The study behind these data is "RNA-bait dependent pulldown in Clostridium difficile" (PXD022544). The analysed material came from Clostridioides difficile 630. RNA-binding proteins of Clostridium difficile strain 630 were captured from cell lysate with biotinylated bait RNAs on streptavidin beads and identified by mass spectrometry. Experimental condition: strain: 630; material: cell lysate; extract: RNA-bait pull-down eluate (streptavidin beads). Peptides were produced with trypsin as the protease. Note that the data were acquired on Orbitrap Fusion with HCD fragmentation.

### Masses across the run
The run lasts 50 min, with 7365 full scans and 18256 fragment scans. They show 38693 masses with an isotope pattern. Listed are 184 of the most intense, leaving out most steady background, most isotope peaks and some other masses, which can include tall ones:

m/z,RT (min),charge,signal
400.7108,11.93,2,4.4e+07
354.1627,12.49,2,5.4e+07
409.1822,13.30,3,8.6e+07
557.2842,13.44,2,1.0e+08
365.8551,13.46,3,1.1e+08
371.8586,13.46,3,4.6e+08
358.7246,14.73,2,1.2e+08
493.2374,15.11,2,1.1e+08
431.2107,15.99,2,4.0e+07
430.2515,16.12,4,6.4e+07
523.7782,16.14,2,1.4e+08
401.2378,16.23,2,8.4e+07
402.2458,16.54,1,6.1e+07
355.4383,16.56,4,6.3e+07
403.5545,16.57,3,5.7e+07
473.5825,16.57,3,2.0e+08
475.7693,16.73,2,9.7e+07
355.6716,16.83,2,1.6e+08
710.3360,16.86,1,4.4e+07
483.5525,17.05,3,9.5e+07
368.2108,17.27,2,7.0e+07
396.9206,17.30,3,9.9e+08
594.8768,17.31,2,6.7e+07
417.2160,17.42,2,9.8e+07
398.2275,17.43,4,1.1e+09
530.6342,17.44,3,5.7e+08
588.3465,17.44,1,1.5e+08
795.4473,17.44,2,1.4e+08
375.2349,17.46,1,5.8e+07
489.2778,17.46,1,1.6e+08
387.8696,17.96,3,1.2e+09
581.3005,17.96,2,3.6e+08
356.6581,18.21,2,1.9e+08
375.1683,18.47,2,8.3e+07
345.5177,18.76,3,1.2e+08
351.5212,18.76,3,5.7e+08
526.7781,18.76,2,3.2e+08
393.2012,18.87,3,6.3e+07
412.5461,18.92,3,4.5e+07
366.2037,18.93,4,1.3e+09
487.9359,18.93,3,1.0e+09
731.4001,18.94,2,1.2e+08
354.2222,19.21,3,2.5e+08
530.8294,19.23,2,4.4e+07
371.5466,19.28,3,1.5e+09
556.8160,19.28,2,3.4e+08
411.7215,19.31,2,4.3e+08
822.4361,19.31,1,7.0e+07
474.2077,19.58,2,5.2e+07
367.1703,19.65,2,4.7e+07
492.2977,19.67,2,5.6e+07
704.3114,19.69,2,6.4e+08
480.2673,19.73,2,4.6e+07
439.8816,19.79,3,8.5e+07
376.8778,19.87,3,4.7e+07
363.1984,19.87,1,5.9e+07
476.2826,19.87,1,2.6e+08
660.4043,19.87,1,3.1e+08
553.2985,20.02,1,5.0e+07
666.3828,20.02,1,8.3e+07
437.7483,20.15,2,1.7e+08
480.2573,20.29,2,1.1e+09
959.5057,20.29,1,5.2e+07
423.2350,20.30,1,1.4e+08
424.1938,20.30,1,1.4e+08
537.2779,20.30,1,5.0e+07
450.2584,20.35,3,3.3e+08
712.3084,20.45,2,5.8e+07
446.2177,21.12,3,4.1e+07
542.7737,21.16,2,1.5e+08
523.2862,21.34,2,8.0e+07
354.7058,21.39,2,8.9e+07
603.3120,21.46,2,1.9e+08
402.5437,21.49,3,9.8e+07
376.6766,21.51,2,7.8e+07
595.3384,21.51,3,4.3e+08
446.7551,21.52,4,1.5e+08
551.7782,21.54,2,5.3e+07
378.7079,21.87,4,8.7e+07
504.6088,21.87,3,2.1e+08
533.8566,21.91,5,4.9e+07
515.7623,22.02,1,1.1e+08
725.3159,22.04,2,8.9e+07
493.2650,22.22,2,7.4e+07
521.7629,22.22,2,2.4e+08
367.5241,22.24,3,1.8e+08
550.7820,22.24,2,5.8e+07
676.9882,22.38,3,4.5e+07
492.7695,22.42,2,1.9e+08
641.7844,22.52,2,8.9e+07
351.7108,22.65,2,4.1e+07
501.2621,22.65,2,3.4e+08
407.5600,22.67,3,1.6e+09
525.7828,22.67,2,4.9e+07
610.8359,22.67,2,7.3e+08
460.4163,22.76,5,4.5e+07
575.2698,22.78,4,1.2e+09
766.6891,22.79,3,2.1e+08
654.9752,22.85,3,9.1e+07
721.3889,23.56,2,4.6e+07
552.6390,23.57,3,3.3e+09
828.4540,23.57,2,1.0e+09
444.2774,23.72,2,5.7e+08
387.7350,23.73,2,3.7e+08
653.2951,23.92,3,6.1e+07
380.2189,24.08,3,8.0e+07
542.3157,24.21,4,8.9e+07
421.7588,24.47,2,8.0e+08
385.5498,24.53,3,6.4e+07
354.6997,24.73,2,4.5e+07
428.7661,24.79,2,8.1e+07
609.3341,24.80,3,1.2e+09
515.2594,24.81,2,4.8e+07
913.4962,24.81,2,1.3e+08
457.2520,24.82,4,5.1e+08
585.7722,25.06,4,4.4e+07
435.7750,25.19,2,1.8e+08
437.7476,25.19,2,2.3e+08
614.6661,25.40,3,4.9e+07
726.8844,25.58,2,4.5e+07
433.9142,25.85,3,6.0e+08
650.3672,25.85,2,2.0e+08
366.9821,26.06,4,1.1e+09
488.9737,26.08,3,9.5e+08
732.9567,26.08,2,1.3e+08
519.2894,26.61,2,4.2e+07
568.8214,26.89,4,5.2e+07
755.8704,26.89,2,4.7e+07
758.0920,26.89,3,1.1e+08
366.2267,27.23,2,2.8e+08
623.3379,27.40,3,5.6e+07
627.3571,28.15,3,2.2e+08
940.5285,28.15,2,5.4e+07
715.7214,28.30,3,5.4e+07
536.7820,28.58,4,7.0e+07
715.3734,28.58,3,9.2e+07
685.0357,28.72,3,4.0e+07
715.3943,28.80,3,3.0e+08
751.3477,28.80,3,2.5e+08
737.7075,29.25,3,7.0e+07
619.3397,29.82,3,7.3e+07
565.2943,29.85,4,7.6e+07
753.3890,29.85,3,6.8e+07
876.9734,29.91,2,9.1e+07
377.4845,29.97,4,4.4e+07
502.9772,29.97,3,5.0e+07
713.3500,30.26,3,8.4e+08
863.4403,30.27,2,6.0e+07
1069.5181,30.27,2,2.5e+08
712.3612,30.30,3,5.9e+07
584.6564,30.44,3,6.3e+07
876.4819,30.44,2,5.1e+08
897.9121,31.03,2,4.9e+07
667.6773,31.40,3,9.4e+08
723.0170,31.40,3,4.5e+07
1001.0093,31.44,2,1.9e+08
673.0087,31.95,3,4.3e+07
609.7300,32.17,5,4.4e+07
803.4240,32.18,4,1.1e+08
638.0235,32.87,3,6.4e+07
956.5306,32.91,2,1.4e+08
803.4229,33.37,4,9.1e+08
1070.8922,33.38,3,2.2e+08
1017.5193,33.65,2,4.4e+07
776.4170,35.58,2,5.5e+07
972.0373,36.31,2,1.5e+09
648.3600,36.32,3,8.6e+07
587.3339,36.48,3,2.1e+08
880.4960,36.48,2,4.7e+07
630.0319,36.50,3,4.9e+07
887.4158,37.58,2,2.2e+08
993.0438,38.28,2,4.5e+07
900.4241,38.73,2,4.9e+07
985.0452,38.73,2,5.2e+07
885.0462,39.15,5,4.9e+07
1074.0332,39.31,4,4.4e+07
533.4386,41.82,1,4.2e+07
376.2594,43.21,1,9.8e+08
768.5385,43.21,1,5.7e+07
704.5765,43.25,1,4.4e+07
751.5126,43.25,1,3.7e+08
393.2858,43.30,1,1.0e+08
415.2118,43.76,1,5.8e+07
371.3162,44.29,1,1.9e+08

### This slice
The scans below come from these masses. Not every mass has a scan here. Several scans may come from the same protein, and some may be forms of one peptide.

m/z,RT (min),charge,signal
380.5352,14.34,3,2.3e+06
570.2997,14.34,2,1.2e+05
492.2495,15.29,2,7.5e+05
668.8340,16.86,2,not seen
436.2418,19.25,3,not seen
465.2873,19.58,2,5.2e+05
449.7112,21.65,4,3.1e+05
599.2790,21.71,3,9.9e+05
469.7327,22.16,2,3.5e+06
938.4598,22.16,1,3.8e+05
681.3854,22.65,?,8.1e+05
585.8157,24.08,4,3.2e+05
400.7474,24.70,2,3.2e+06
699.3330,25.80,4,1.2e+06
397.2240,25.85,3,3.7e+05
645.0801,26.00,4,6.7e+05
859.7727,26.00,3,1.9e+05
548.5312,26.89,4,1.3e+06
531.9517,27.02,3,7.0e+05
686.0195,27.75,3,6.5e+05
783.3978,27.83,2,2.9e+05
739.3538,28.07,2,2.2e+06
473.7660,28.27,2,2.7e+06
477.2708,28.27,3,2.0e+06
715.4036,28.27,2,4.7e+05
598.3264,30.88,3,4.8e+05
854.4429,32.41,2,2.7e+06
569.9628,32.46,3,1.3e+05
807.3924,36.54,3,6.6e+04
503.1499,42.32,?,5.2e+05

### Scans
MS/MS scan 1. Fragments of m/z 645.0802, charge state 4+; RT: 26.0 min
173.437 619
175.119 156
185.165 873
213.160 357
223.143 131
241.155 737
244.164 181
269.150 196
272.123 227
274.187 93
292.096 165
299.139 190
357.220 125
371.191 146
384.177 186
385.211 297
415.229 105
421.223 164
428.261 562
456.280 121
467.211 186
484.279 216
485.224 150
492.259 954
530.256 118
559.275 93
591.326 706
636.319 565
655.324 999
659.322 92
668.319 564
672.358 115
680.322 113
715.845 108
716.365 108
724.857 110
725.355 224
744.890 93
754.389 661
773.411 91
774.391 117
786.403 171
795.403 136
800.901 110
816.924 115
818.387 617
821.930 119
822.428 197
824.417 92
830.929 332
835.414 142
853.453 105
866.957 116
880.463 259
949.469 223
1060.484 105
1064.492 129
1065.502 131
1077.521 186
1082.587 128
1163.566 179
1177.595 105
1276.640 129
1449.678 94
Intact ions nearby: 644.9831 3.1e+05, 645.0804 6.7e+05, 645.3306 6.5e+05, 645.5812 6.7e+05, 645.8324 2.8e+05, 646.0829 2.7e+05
Ranked matches:
* IVGDVLGKYHPHGDTAVYYAM(ox)VR: 99%
Assignments:
- 655.324: y5
- 492.259: y4
- 185.165: a2
- 591.326: y5-CH4SO
- 754.389: y6-CH4SO
- 818.387: y6
- 428.261: y4-CH4SO
- 213.160: b2
- 830.929: b16^2+
- 385.211: b4
- 880.463: b17^2+
- 272.123: internal VGD
- 484.279: b5
- 822.428: b16-NH3^2+
- 786.403: b15-H2O^2+
- 421.223: y3
- 175.119: y1
- 371.191: internal VGDV
- 795.403: b15^2+
- 1082.587: b10
- 456.280: a5
- 821.930: b16-H2O^2+
- 853.453: y7-CH4SO
- 744.890: b14^2+
- 274.187: y2

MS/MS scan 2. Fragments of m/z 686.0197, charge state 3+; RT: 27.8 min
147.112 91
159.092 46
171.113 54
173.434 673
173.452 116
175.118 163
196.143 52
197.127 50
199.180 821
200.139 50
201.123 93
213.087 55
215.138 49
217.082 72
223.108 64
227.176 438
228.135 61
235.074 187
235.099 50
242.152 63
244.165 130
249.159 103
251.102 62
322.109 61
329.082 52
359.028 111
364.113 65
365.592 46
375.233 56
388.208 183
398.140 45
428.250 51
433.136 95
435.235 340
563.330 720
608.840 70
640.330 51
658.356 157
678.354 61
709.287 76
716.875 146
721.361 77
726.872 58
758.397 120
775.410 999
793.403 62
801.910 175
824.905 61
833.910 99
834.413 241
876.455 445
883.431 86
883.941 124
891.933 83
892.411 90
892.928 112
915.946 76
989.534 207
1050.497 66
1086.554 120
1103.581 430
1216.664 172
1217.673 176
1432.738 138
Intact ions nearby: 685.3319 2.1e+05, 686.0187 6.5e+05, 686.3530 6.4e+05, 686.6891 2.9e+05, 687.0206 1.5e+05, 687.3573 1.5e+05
Ranked matches:
* ILYSM(ox)SELNLTPDKPYR: 99%
Assignments:
- 775.410: y6
- 199.180: a2
- 563.330: y4
- 876.455: y7
- 227.176: b2
- 1103.581: y9
- 435.235: y3
- 989.534: y8
- 235.074: internal SM(ox)
- 388.208: y6^2+
- 1217.673: y10 M+1
- 801.910: y14-CH4SO^2+
- 1216.664: y10
- 175.118: y1
- 716.875: y12^2+
- 1432.738: y12
- 1086.554: y9-NH3
- 833.910: y14^2+
- 217.082: internal SE
- 608.840: y10^2+
- 223.108: internal YS-CO
- 251.102: internal YS
- 678.354: y5
- 824.905: y14-H2O^2+
- 322.109: internal SM(ox)S
- 228.135: internal LN
- 213.087: internal PD
- 197.127: internal LT-H2O
- 200.139: internal LN-CO
- 215.138: internal LT
- 398.140: internal YSM(ox)

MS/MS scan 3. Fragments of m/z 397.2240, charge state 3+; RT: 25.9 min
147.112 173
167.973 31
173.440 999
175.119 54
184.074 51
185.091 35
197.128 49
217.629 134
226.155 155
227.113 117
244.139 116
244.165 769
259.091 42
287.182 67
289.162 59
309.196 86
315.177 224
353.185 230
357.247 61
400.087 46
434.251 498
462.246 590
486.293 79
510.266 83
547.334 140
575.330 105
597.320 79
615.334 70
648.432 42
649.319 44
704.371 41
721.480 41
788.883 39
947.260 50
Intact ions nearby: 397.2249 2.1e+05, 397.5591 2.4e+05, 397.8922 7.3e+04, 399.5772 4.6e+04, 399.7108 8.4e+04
Ranked matches:
* SRAFIEELPK: 99%
Assignments:
- 244.165: y2
- 462.246: b4
- 434.251: a4
- 315.177: b3
- 147.112: y1
- 226.155: y2-H2O
- 547.334: a5
- 227.113: b2-NH3
- 244.139: b2
- 575.330: b5
- 597.320: y5-H2O
- 486.293: y4
- 615.334: y5
- 287.182: a3
- 357.247: y3
- 259.091: internal EE
- 704.371: b6

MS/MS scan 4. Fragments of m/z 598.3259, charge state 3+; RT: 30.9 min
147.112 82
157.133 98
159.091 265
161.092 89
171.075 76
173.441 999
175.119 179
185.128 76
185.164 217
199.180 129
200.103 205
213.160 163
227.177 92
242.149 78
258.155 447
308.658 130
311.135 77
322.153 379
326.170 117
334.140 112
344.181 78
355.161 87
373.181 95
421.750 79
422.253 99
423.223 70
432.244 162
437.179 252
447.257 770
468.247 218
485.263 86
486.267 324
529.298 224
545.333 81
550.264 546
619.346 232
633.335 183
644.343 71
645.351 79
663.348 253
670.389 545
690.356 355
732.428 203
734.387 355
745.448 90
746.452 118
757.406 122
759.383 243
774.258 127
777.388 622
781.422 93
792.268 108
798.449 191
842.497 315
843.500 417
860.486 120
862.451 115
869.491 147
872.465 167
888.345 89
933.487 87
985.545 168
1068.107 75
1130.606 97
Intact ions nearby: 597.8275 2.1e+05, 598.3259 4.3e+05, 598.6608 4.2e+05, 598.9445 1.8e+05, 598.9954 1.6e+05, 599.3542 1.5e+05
Ranked matches:
* FKLTEIQAQAILDM(ox)R: 99%
Assignments:
- 550.264: y4
- 670.389: b12-NH3^2+
- 258.155: b2-H2O
- 322.153: y2
- 734.387: y6
- 486.267: y4-CH4SO
- 663.348: y5
- 437.179: y3
- 619.346: b5
- 732.428: b6
- 798.449: y7-CH4SO
- 175.119: y1
- 860.486: b7
- 326.170: internal LTE-H2O
- 862.451: y7
- 1130.606: b10
- 373.181: y3-CH4SO
- 933.487: y8
- 344.181: internal LTE

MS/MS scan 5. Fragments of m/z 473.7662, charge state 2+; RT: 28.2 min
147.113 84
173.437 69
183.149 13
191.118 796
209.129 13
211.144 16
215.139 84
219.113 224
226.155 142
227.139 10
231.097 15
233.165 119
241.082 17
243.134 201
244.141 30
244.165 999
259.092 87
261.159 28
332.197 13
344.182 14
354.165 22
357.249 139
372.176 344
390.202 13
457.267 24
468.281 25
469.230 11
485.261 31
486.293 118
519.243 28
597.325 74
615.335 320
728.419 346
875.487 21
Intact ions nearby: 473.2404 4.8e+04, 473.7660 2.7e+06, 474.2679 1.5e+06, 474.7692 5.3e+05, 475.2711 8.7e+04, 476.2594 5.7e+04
Relative to scan 3, the neutral mass is about 243.13 Da lighter. Recurring here: that scan's y1, y2, y3, y4 and y5. Shifted by that mass: that scan's b4 to 219.113 (b2 here), b5 to 332.197 (b3 here).
Ranked matches:
* AFIEELPK: 99%
Assignments:
- 244.165: y2
- 191.118: a2
- 728.419: y6
- 372.176: internal IEE
- 615.335: y5
- 219.113: b2
- 243.134: internal IE
- 226.155: y2-H2O
- 357.249: y3
- 233.165: internal FI-CO
- 486.293: y4
- 259.092: internal EE
- 215.139: internal IE-CO
- 147.113: y1
- 597.325: y5-H2O
- 485.261: internal IEEL
- 519.243: internal FIEE
- 261.159: internal FI
- 468.281: y4-H2O
- 354.165: internal IEE-H2O
- 875.487: y7
- 241.082: internal EE-H2O
- 211.144: internal LP
- 231.097: internal EE-CO
- 183.149: internal LP-CO
- 332.197: b3
- 390.202: internal FIE
- 469.230: internal EELP
- 227.139: y2-NH3

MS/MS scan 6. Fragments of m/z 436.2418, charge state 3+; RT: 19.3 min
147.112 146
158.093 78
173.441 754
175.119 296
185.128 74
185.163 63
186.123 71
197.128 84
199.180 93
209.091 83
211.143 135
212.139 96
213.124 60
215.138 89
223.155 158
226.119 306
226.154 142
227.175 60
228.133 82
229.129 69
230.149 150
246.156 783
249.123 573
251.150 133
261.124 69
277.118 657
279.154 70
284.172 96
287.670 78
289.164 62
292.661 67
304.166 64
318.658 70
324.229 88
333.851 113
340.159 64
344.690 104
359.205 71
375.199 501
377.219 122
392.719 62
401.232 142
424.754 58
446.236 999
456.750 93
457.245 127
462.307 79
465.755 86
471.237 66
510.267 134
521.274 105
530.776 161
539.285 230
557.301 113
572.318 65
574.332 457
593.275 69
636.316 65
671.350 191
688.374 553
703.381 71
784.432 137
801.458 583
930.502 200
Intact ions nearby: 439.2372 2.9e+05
Ranked matches:
* TKFELNKAEAR: 99%
Assignments:
- 446.236: y4
- 246.156: y2
- 277.118: internal FE
- 801.458: y7
- 249.123: internal FE-CO
- 688.374: y6
- 375.199: y3
- 574.332: y5
- 175.119: y1
- 539.285: y9^2+
- 930.502: y8
- 671.350: y6-NH3
- 530.776: y9-NH3^2+
- 230.149: b2
- 401.232: y7^2+
- 784.432: y7-NH3
- 457.245: y8-NH3^2+
- 377.219: b3
- 557.301: y5-NH3
- 344.690: y6^2+
- 212.139: b2-H2O
- 456.750: y8-H2O^2+
- 465.755: y8^2+
- 228.133: internal LN
- 158.093: y1-NH3
- 287.670: y5^2+
- 359.205: b3-H2O
- 279.154: y5-NH3^2+
- 229.129: y2-NH3
- 392.719: y7-NH3^2+
- 213.124: b2-NH3

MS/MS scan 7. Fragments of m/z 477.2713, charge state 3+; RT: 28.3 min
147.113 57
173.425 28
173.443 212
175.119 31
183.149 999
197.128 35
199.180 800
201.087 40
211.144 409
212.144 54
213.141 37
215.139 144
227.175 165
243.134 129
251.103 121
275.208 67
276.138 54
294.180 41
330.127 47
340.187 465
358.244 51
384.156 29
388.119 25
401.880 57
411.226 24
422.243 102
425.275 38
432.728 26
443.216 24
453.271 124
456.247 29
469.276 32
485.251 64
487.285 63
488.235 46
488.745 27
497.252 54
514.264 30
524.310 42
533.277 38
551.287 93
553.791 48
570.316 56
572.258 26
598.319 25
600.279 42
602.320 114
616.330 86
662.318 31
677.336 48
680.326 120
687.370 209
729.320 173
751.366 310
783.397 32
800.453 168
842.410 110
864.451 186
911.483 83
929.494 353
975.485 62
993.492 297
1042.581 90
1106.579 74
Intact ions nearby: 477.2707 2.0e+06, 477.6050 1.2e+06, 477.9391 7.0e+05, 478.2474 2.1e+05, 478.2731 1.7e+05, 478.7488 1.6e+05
Ranked matches:
* ILPIEIAEEM(ox)KK: 99%
Assignments:
- 199.180: a2
- 340.187: internal PIE
- 929.494: y8-CH4SO
- 751.366: y6
- 993.492: y8
- 687.370: y6-CH4SO
- 864.451: y7
- 800.453: y7-CH4SO
- 227.175: b2
- 453.271: internal LPIE
- 680.326: y5
- 602.320: y10^2+
- 422.243: y3
- 551.287: y4
- 1042.581: y9-CH4SO
- 616.330: y5-CH4SO
- 1106.579: y9
- 275.208: y2
- 487.285: y4-CH4SO
- 975.485: y8-H2O
- 147.113: y1
- 401.880: y10^3+
- 570.316: y10-CH4SO^2+
- 497.252: y8^2+
- 358.244: y3-CH4SO
- 553.791: y9^2+
- 330.127: internal AEE
- 524.310: internal PIEIA
- 533.277: y4-H2O
- 662.318: y5-H2O
- 432.728: y7^2+
- 443.216: internal EIAE

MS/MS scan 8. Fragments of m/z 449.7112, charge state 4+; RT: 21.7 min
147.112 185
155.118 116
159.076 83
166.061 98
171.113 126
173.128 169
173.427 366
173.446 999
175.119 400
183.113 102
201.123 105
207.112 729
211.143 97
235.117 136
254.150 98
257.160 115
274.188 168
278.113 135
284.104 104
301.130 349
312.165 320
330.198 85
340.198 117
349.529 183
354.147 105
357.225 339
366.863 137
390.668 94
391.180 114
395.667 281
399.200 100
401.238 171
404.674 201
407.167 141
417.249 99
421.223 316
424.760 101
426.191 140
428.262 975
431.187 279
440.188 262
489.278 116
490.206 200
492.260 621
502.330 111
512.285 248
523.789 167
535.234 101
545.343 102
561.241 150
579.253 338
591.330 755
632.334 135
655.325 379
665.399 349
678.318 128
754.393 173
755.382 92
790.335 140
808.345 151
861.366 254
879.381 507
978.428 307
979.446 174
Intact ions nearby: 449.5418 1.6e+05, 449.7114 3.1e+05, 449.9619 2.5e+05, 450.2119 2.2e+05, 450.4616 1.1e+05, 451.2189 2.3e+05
Compared with scan 1, the neutral mass is about 781.48 Da lighter. The peaks in common include scan 1's y1, y2, y3, y4 and y5. Moved by the same mass, divided by the ion's charge: scan 1's b14^2+ to 354.147 (b6^2+ here), b15^2+ to 404.674 (b7^2+ here), b16^2+ to 440.188 (b8^2+ here).
Ranked matches:
* YHPHGDTAVYYAM(ox)VR: 99%
Assignments:
- 428.262: y4-CH4SO
- 492.260: y4
- 879.381: b8
- 175.119: y1
- 655.325: y5
- 301.130: b2
- 357.225: y3-CH4SO
- 579.253: internal PHGDTA
- 421.223: y3
- 978.428: b9
- 395.667: b7-H2O^2+
- 431.187: b8-H2O^2+
- 440.188: b8^2+
- 861.366: b8-H2O
- 404.674: b7^2+
- 754.393: y6-CH4SO
- 274.188: y2
- 808.345: b7
- 407.167: internal PHGD
- 790.335: b7-H2O
- 257.160: y2-NH3
- 354.147: b6^2+
- 535.234: b4

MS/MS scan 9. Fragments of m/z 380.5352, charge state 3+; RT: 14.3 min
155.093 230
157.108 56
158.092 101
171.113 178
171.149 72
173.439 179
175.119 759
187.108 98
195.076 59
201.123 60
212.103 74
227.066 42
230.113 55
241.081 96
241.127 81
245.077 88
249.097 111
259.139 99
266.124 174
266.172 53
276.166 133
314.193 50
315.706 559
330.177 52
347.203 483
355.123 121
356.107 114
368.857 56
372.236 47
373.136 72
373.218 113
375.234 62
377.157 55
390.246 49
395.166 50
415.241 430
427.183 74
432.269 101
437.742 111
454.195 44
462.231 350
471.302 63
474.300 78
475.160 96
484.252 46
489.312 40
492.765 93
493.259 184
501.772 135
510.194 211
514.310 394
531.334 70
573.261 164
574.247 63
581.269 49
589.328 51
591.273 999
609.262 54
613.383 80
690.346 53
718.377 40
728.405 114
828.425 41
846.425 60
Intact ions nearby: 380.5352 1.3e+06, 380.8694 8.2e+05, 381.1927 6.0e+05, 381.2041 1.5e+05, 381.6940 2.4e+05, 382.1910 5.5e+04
Ranked matches:
* HQEDVVTRR: 99%
Assignments:
- 175.119: y1
- 315.706: y5^2+
- 415.241: y3-NH3
- 514.310: y4-NH3
- 510.194: b4
- 493.259: y8-NH3^2+
- 266.124: b2
- 501.772: y8^2+
- 355.123: internal QED-H2O
- 728.405: y6-NH3
- 373.218: y6^2+
- 437.742: y7^2+
- 249.097: b2-NH3
- 432.269: y3
- 158.092: y1-NH3
- 492.765: y8-H2O^2+
- 245.077: internal ED
- 613.383: y5-NH3
- 373.136: internal QED
- 531.334: y4
- 201.123: internal VT
- 157.108: y1-H2O
- 377.157: b3-H2O
- 609.262: b5
- 266.172: y4^2+
- 314.193: y2-NH3
- 395.166: b3
- 581.269: a5
- 227.066: internal ED-H2O
Probably co-isolated: AVEDATR (2+), giving b2 171.113, y2 276.166, y3 347.203, y4 462.231, y5 591.273, y6 690.346

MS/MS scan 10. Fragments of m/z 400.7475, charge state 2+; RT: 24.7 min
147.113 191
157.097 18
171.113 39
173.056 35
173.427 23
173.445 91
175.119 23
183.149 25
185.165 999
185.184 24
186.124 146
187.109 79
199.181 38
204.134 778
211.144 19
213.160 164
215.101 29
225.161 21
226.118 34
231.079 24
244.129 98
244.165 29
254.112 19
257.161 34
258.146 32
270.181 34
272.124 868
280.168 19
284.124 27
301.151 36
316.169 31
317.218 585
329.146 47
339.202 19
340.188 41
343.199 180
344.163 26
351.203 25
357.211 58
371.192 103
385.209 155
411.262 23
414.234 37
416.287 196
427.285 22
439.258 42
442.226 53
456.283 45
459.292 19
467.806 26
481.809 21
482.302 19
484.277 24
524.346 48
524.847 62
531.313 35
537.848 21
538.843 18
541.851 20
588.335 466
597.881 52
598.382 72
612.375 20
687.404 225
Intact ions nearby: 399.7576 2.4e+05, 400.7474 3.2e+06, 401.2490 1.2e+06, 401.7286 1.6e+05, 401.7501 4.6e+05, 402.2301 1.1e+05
Compared with scan 1, this peptide measures about 1776.81 Da lighter. The peaks in common include scan 1's b2, b4 and b5.
Ranked matches:
* IVGDVLGK: 99%
Assignments:
- 185.165: a2
- 272.124: internal VGD
- 204.134: y2
- 317.218: y3
- 588.335: y6
- 687.404: y7
- 416.287: y4
- 147.113: y1
- 213.160: b2
- 385.209: b4
- 186.124: y2-H2O
- 371.192: internal VGDV
- 187.109: y2-NH3
- 357.211: a4
- 456.283: a5
- 171.113: internal LG
- 531.313: y5
- 173.056: internal GD
- 270.181: b3
- 215.101: internal DV
- 484.277: b5
- 157.097: internal VG

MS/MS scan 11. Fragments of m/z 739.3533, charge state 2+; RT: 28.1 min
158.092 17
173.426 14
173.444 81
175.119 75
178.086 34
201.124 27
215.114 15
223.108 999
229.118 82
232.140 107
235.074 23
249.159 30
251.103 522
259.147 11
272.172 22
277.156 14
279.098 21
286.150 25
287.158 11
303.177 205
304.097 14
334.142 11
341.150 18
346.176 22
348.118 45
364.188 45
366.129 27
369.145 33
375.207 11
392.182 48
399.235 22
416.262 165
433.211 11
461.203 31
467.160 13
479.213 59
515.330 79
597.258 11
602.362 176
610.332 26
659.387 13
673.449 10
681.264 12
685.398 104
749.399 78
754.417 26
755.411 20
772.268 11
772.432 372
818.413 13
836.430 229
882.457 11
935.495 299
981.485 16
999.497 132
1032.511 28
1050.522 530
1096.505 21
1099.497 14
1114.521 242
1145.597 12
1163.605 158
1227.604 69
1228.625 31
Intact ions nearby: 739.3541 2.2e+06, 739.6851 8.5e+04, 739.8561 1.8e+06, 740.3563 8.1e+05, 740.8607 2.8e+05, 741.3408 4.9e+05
Ranked matches:
* SYIDYSM(ox)SVIAGR: 99%
Assignments:
- 223.108: a2
- 1050.522: y10-CH4SO
- 251.103: b2
- 772.432: y8-CH4SO
- 935.495: y9-CH4SO
- 1114.521: y10
- 836.430: y8
- 303.177: y3
- 602.362: y6
- 416.262: y4
- 1163.605: y11-CH4SO
- 999.497: y9
- 232.140: y2
- 685.398: y7-CH4SO
- 229.118: internal ID
- 515.330: y5
- 749.399: y7
- 175.119: y1
- 1227.604: y11
- 479.213: b4
- 392.182: internal YID
- 348.118: internal DYS-H2O
- 364.188: b3
- 461.203: b4-H2O
- 249.159: internal YI-CO
- 201.124: internal ID-CO
- 366.129: internal DYS
- 286.150: y3-NH3
- 235.074: internal SM(ox)
- 346.176: b3-H2O
- 399.235: y4-NH3
- 1096.505: y10-H2O
- 279.098: internal DY
- 158.092: y1-NH3
- 981.485: y9-H2O
- 215.114: y2-NH3
- 277.156: internal YI
- 818.413: y8-H2O
- 334.142: internal M(ox)SV
- 375.207: y7^2+

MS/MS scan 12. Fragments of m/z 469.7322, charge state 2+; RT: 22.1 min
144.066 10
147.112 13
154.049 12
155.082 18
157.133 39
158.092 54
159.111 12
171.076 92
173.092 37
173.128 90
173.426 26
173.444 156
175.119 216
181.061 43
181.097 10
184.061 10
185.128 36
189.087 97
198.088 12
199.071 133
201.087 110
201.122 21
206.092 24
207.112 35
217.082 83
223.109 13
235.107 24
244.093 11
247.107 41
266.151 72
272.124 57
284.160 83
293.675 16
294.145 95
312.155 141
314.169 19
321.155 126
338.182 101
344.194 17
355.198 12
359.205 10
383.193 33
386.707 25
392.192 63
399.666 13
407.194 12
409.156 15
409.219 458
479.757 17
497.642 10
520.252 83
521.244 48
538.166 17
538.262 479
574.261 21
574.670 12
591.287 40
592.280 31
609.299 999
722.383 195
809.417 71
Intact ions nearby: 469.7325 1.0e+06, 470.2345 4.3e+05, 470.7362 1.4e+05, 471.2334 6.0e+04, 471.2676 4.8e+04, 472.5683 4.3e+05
Ranked matches:
* ESIAEAYR: 99%
Assignments:
- 609.299: y5
- 538.262: y4
- 409.219: y3
- 175.119: y1
- 722.383: y6
- 312.155: b3-H2O
- 199.071: b2-H2O
- 321.155: y2-NH3
- 201.087: internal AE
- 338.182: y2
- 189.087: a2
- 173.128: internal SI-CO
- 217.082: b2
- 520.252: y4-H2O
- 809.417: y7
- 392.192: y3-NH3
- 272.124: internal AEA
- 158.092: y1-NH3
- 591.287: y5-H2O
- 157.133: internal IA-CO
- 173.092: internal AE-CO
- 185.128: internal IA
- 207.112: internal AY-CO
- 383.193: b4-H2O
- 235.107: internal AY
- 201.122: internal SI
- 314.169: internal IAE

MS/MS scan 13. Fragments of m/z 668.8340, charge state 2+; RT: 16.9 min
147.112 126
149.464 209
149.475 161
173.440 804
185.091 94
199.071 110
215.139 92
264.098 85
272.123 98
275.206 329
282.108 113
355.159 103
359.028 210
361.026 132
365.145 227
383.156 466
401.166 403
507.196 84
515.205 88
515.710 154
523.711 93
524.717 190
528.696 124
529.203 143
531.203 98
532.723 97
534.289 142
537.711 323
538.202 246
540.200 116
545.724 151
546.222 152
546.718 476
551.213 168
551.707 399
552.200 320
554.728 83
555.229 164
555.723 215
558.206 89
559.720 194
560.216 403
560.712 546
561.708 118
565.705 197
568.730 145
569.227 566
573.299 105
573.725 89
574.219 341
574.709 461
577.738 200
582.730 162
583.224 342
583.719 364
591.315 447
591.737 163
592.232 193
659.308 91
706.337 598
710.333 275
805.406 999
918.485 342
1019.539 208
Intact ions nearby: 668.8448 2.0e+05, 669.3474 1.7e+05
Ranked matches:
* ESTTIVDGSGDKK: 99%
Assignments:
- 805.406: y8
- 706.337: y7
- 591.315: y6
- 401.166: b4-H2O
- 918.485: y9
- 275.206: y2
- 1019.539: y10
- 534.289: y5
- 147.112: y1
- 199.071: b2-H2O
- 573.299: y6-H2O
- 272.123: internal VDG

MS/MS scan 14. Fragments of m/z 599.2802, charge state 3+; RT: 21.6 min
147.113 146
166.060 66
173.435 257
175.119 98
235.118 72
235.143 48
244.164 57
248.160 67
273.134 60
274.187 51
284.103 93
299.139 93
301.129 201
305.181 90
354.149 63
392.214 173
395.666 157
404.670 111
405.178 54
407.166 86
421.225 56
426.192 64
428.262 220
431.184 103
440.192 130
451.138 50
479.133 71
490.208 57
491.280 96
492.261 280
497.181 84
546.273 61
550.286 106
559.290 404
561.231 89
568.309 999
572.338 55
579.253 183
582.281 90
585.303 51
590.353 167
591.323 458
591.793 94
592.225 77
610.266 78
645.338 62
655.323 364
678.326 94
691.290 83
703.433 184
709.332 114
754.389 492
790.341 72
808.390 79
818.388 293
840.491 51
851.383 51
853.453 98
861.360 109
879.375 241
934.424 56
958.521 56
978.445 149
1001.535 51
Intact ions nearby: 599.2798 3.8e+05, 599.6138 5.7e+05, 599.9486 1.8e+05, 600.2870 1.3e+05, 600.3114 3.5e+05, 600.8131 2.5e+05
Same neutral mass as scan 8, at another charge and at about the same time. The peaks in common include scan 8's b8, b8^2+, b9, y1, y2, y3, y4 and y5.
Ranked matches:
* YHPHGDTAVYYAM(ox)VR: 99%
Assignments:
- 754.389: y6-CH4SO
- 591.323: y5-CH4SO
- 655.323: y5
- 818.388: y6
- 492.261: y4
- 879.375: b8
- 428.262: y4-CH4SO
- 301.129: b2
- 579.253: internal PHGDTA
- 395.666: b7-H2O^2+
- 978.445: b9
- 440.192: b8^2+
- 404.670: b7^2+
- 861.360: b8-H2O
- 431.184: b8-H2O^2+
- 175.119: y1
- 853.453: y7-CH4SO
- 407.166: internal PHGD
- 354.149: b6^2+
- 273.134: a2
- 421.225: y3
- 274.187: y2
- 851.383: a8

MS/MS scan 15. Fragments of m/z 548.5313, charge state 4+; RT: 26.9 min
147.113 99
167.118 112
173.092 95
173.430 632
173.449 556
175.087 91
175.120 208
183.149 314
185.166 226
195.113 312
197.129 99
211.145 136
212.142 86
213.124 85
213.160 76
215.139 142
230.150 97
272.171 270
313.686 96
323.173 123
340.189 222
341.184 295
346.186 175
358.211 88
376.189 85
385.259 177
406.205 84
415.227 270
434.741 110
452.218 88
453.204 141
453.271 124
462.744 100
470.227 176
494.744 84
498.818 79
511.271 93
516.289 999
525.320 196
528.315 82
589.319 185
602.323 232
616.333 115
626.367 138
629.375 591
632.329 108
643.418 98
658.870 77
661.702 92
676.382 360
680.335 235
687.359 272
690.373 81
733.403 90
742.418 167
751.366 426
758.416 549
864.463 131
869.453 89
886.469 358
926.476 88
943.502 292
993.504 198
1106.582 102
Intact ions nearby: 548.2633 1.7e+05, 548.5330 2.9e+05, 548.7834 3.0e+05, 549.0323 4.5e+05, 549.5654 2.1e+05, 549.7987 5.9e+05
Relative to scan 7, this peptide measures about 761.30 Da heavier. Recurring here: that scan's y1, y5, y6, y7, y8, y9 and y10^2+.
Ranked matches:
* M(ox)EENNKILPIEIAEEM(ox)KK: 90%
Assignments:
- 751.366: y6
- 680.335: y5
- 602.323: y10^2+
- 993.504: y8
- 864.463: y7
- 616.333: y5-CH4SO
- 1106.582: y9
- 147.113: y1
- 376.189: y6^2+
- 494.744: b8^2+
- 658.870: y11^2+

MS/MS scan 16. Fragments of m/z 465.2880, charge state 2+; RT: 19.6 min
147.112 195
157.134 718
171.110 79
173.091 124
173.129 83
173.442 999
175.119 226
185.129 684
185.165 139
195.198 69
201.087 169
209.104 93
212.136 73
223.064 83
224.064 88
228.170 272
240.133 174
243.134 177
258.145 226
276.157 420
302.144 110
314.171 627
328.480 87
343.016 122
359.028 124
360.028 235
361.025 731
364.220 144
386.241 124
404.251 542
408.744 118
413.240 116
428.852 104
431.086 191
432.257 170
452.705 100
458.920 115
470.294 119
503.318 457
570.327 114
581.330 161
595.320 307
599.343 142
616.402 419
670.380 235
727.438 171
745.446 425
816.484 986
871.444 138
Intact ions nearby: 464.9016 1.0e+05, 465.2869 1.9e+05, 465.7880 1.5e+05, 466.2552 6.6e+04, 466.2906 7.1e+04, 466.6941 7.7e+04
Ranked matches:
* IAELVKEK: 99%
Assignments:
- 816.484: y7
- 157.134: a2
- 185.129: b2
- 314.171: b3
- 404.251: y3
- 503.318: y4
- 745.446: y6
- 276.157: y2
- 616.402: y5
- 228.170: internal VK
- 258.145: y2-H2O
- 147.112: y1
- 243.134: internal EL
- 727.438: y6-H2O
- 201.087: internal AE
- 364.220: y6-H2O^2+
- 173.091: internal AE-CO
- 386.241: y3-H2O
- 470.294: internal ELVK
- 408.744: y7^2+
- 413.240: internal AELV

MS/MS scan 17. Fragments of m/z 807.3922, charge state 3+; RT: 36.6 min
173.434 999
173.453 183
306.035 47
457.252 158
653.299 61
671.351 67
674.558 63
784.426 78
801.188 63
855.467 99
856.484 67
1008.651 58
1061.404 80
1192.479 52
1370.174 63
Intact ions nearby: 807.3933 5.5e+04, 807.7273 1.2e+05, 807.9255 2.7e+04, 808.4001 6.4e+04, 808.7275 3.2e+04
Ranked matches:
* HSQM(ox)EDTFSIIM(ox)LALVDGQPR: 90%
Assignments:
- 457.252: y4
- 855.467: y8
- 1061.404: b9-H2O
- 784.426: y7
- 671.351: y6
- 653.299: b11^2+
- 1192.479: b10

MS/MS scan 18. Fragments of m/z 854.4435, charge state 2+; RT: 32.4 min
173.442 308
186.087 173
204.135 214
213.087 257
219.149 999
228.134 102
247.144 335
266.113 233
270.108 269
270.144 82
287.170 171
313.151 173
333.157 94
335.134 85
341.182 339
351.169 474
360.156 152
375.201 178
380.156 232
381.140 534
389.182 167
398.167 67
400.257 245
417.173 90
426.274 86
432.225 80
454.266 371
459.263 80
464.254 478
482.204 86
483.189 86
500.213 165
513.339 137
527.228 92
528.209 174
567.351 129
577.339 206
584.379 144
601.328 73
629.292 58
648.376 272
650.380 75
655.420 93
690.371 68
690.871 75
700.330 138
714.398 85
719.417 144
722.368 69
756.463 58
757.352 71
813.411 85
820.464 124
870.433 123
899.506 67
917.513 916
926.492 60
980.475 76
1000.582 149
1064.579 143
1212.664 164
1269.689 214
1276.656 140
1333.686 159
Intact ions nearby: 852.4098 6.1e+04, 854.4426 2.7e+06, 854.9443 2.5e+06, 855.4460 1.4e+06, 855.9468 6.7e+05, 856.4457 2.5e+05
Ranked matches:
* FVQGPDFPTAAIIM(ox)GK: 99%
Assignments:
- 219.149: a2
- 917.513: y9
- 464.254: y4
- 351.169: y3
- 454.266: internal PTAAI
- 341.182: internal PTAA
- 247.144: b2
- 648.376: y6
- 270.108: internal GPD
- 213.087: internal PD
- 400.257: y4-CH4SO
- 1269.689: y13-CH4SO
- 204.135: y2
- 577.339: y5
- 375.201: b3
- 186.087: internal QG
- 287.170: y3-CH4SO
- 1212.664: y12-CH4SO
- 1333.686: y13
- 360.156: internal PDF
- 1000.582: y10-CH4SO
- 584.379: y6-CH4SO
- 719.417: y7
- 1064.579: y10
- 1276.656: y12
- 513.339: y5-CH4SO
- 567.351: internal PTAAII
- 820.464: y8
- 228.134: internal VQ
- 333.157: y3-H2O
- 270.144: internal PTA
- 459.263: y9^2+
- 432.225: b4
- 722.368: y14-H2O^2+
- 398.167: internal QGPD
- 899.506: y9-H2O
- 629.292: internal PDFPTA
- 756.463: y8-CH4SO

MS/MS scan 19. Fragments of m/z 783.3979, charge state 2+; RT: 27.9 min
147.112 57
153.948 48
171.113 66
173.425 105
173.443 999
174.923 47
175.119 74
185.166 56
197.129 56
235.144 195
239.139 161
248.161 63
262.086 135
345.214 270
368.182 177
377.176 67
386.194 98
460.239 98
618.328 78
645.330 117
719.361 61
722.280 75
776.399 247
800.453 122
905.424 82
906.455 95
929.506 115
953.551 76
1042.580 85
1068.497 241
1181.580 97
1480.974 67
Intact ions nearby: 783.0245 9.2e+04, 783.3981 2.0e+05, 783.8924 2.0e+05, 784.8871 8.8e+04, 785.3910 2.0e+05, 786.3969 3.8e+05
Ranked matches:
* YVNM(ox)IEAGIVDPTK: 99%
Assignments:
- 345.214: y3
- 235.144: a2
- 800.453: y8
- 929.506: y9
- 460.239: y4
- 1042.580: y10
- 377.176: b3
- 248.161: y2
- 147.112: y1

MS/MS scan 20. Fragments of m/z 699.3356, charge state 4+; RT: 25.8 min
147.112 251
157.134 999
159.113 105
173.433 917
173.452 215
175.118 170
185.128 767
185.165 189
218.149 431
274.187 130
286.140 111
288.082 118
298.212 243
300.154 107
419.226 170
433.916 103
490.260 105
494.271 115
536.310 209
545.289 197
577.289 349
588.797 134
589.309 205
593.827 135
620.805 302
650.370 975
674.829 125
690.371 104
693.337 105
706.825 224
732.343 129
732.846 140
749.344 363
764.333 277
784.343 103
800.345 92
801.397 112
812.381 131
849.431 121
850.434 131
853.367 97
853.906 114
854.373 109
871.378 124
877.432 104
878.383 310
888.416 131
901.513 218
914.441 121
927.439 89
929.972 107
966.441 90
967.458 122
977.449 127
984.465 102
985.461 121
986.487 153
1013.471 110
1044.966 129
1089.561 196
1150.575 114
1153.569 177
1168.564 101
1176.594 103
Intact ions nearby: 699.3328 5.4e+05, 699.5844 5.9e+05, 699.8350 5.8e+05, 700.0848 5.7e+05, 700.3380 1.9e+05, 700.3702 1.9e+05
Ranked matches:
* ALLVDGHGNFGSVDGDSPAAM(ox)RYTEAK: 40%
Assignments:
- 157.134: a2
- 185.128: b2
- 218.149: y2
- 577.289: y10^2+
- 620.805: y11^2+
- 764.333: y14^2+
- 147.112: y1
- 298.212: b3
- 706.825: y13^2+
- 545.289: y10-CH4SO^2+
- 1089.561: y10-CH4SO
- 1153.569: y10
- 732.846: y14-CH4SO^2+ M+1
- 812.381: b17-H2O^2+
- 850.434: y7-CH4SO
- 732.343: y14-CH4SO^2+
- 1044.966: y20^2+
- 674.829: y13-CH4SO^2+
- 967.458: y8-H2O
- 985.461: y8
- 914.441: y7
- 288.082: internal DGD
- 1150.575: b12-H2O
- 1176.594: y11-CH4SO
- 1168.564: b12

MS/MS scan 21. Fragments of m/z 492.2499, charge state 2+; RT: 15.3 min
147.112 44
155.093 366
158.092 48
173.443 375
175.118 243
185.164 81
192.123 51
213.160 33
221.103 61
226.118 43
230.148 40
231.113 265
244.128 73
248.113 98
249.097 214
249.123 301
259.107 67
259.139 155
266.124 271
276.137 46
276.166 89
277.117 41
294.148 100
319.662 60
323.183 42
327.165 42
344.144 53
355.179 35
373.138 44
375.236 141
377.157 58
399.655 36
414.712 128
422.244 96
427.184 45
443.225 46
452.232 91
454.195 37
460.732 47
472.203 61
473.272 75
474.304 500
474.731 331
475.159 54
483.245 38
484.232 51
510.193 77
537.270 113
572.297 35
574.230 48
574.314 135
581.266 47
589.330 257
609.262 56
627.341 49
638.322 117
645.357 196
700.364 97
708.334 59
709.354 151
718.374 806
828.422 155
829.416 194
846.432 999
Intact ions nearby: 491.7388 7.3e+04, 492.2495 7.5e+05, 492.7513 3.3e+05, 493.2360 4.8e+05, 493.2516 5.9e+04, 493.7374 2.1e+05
Compared with scan 9, the neutral mass is about 156.10 Da lighter. Recurring here: that scan's b2, b4, b5 and y1. Shifted by that mass: scan 9's y3 to 276.166 (y2 here), y4 to 375.236 (y3 here).
Ranked matches:
* HQEDVVTR: 99%
Assignments:
- 846.432: y7
- 718.374: y6
- 474.304: y4
- 266.124: b2
- 589.330: y5
- 175.118: y1
- 249.097: b2-NH3
- 259.139: y2-NH3
- 828.422: y7-H2O
- 375.236: y3
- 414.712: y7-H2O^2+
- 248.113: b2-H2O
- 700.364: y6-H2O
- 276.166: y2
- 510.193: b4
- 472.203: internal QEDV
- 708.334: b6
- 377.157: b3-H2O
- 609.262: b5
- 344.144: internal EDV
- 158.092: y1-NH3
- 581.266: a5
- 373.138: internal QED
- 483.245: parent-H2O^2+
Probably co-isolated: EFATDKM(ox)K (2+), giving y1 147.112, b2 277.117, y2 294.148, y3 422.244, y4 537.270, y5 638.322, y6 709.354

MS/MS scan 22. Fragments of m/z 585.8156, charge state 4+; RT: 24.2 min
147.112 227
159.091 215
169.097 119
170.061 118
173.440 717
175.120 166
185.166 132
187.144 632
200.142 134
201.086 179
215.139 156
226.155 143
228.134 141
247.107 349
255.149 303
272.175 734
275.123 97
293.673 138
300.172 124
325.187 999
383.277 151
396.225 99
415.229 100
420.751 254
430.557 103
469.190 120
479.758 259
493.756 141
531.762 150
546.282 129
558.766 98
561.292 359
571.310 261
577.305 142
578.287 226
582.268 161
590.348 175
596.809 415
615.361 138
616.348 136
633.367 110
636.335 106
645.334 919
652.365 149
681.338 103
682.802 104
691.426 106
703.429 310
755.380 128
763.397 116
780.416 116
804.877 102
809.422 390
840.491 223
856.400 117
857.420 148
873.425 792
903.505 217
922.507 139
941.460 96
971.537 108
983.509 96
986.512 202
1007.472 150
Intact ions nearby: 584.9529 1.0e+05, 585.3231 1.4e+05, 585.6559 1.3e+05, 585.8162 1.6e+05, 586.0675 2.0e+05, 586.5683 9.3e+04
Ranked matches:
* RILYSM(ox)SELNLTPDKPYRK: 90%
Assignments:
- 147.112: y1
- 903.505: y7
- 383.277: b3
- 615.361: b5-H2O
- 616.348: y10^2+
- 546.282: b9-H2O^2+
- 780.416: b6
- 633.367: b5
- 691.426: y5

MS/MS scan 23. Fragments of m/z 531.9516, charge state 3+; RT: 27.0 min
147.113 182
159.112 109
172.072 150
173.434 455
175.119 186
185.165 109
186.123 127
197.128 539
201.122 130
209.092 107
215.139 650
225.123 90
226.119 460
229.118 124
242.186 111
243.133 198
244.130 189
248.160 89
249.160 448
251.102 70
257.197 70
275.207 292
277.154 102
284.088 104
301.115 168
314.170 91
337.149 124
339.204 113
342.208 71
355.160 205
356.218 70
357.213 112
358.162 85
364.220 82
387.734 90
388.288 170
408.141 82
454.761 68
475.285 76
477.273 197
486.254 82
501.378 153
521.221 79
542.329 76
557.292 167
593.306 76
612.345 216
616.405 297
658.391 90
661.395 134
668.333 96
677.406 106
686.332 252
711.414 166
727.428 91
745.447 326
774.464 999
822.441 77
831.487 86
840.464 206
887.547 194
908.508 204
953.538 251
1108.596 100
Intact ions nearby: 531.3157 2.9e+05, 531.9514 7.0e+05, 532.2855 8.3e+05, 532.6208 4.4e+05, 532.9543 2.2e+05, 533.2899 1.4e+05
Ranked matches:
* DKIEAEYEDLIKK: 99%
Assignments:
- 226.119: b2-H2O
- 745.447: y6
- 616.405: y5
- 275.207: y2
- 686.332: b6
- 908.508: y7
- 244.130: b2
- 147.113: y1
- 388.288: y3
- 557.292: b5
- 501.378: y4
- 339.204: b3-H2O
- 357.213: b3
- 1108.596: y9
- 668.333: b6-H2O
- 727.428: y6-H2O
- 314.170: internal IEA
- 358.162: internal EDL
- 364.220: y6-H2O^2+
- 408.141: internal YED
- 486.254: b4
- 521.221: internal YEDL
- 257.197: y2-H2O
- 454.761: y7^2+
Probably co-isolated: EIGNEVLEVHNLTK (3+), giving b2 243.133, y2 248.160, y4 475.285, y5 612.345, y6 711.414, y8 953.538

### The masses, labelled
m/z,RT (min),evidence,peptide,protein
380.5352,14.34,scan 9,HQEDVVTRR,gyrA
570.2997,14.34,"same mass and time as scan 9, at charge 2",HQEDVVTRR,gyrA
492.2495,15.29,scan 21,HQEDVVTR,gyrA
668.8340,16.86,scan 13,ESTTIVDGSGDKK,groEL
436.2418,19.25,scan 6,TKFELNKAEAR,gyrA
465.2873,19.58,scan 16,IAELVKEK,gyrA
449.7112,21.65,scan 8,YHPHGDTAVYYAM(ox)VR,gyrA
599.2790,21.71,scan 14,YHPHGDTAVYYAM(ox)VR,gyrA
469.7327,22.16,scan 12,ESIAEAYR,gyrA
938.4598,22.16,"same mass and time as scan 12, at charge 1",ESIAEAYR,gyrA
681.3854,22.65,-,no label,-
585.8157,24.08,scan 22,RILYSM(ox)SELNLTPDKPYRK,gyrA
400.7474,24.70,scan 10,IVGDVLGK,gyrA
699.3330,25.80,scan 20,ALLVDGHGNFGSVDGDSPAAM(ox)RYTEAK (only a guess),"gyrA, if the peptide is right"
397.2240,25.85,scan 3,SRAFIEELPK,gyrA
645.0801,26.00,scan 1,IVGDVLGKYHPHGDTAVYYAM(ox)VR,gyrA
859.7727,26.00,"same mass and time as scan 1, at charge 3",IVGDVLGKYHPHGDTAVYYAM(ox)VR,gyrA
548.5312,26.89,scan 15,M(ox)EENNKILPIEIAEEM(ox)KK,gyrA
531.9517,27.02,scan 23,DKIEAEYEDLIKK,gyrA
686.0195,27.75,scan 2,ILYSM(ox)SELNLTPDKPYR,gyrA
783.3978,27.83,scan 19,YVNM(ox)IEAGIVDPTK,groEL
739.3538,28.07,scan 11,SYIDYSM(ox)SVIAGR,gyrA
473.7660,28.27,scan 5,AFIEELPK,gyrA
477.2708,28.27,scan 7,ILPIEIAEEM(ox)KK,gyrA
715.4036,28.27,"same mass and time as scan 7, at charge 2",ILPIEIAEEM(ox)KK,gyrA
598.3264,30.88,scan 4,FKLTEIQAQAILDM(ox)R,gyrA
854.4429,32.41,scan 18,FVQGPDFPTAAIIM(ox)GK,gyrA
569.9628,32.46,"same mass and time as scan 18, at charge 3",FVQGPDFPTAAIIM(ox)GK,gyrA
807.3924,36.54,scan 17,HSQM(ox)EDTFSIIM(ox)LALVDGQPR,gyrA
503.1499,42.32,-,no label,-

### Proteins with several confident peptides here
- Scans 1, 2, 3, 4, 5, 6, 7, 8, 9, 10, 11, 12, 14, 15, 16, 17, 18, 21, 22 and 23: 19 peptides of DNA gyrase subunit A (gyrA, Q18C90). These scans cover residues 1-31, 46-64, 68-90, 210-233, 243-252, 275-282, 321-341, 355-374, 412-426 and 436-448 of its 808 residues. Scan 20 may belong here too.
- Scans 13 and 19: 2 peptides of Chaperonin GroEL (groEL, Q18CT5). These scans cover residues 326-338 and 484-497 of its 542 residues.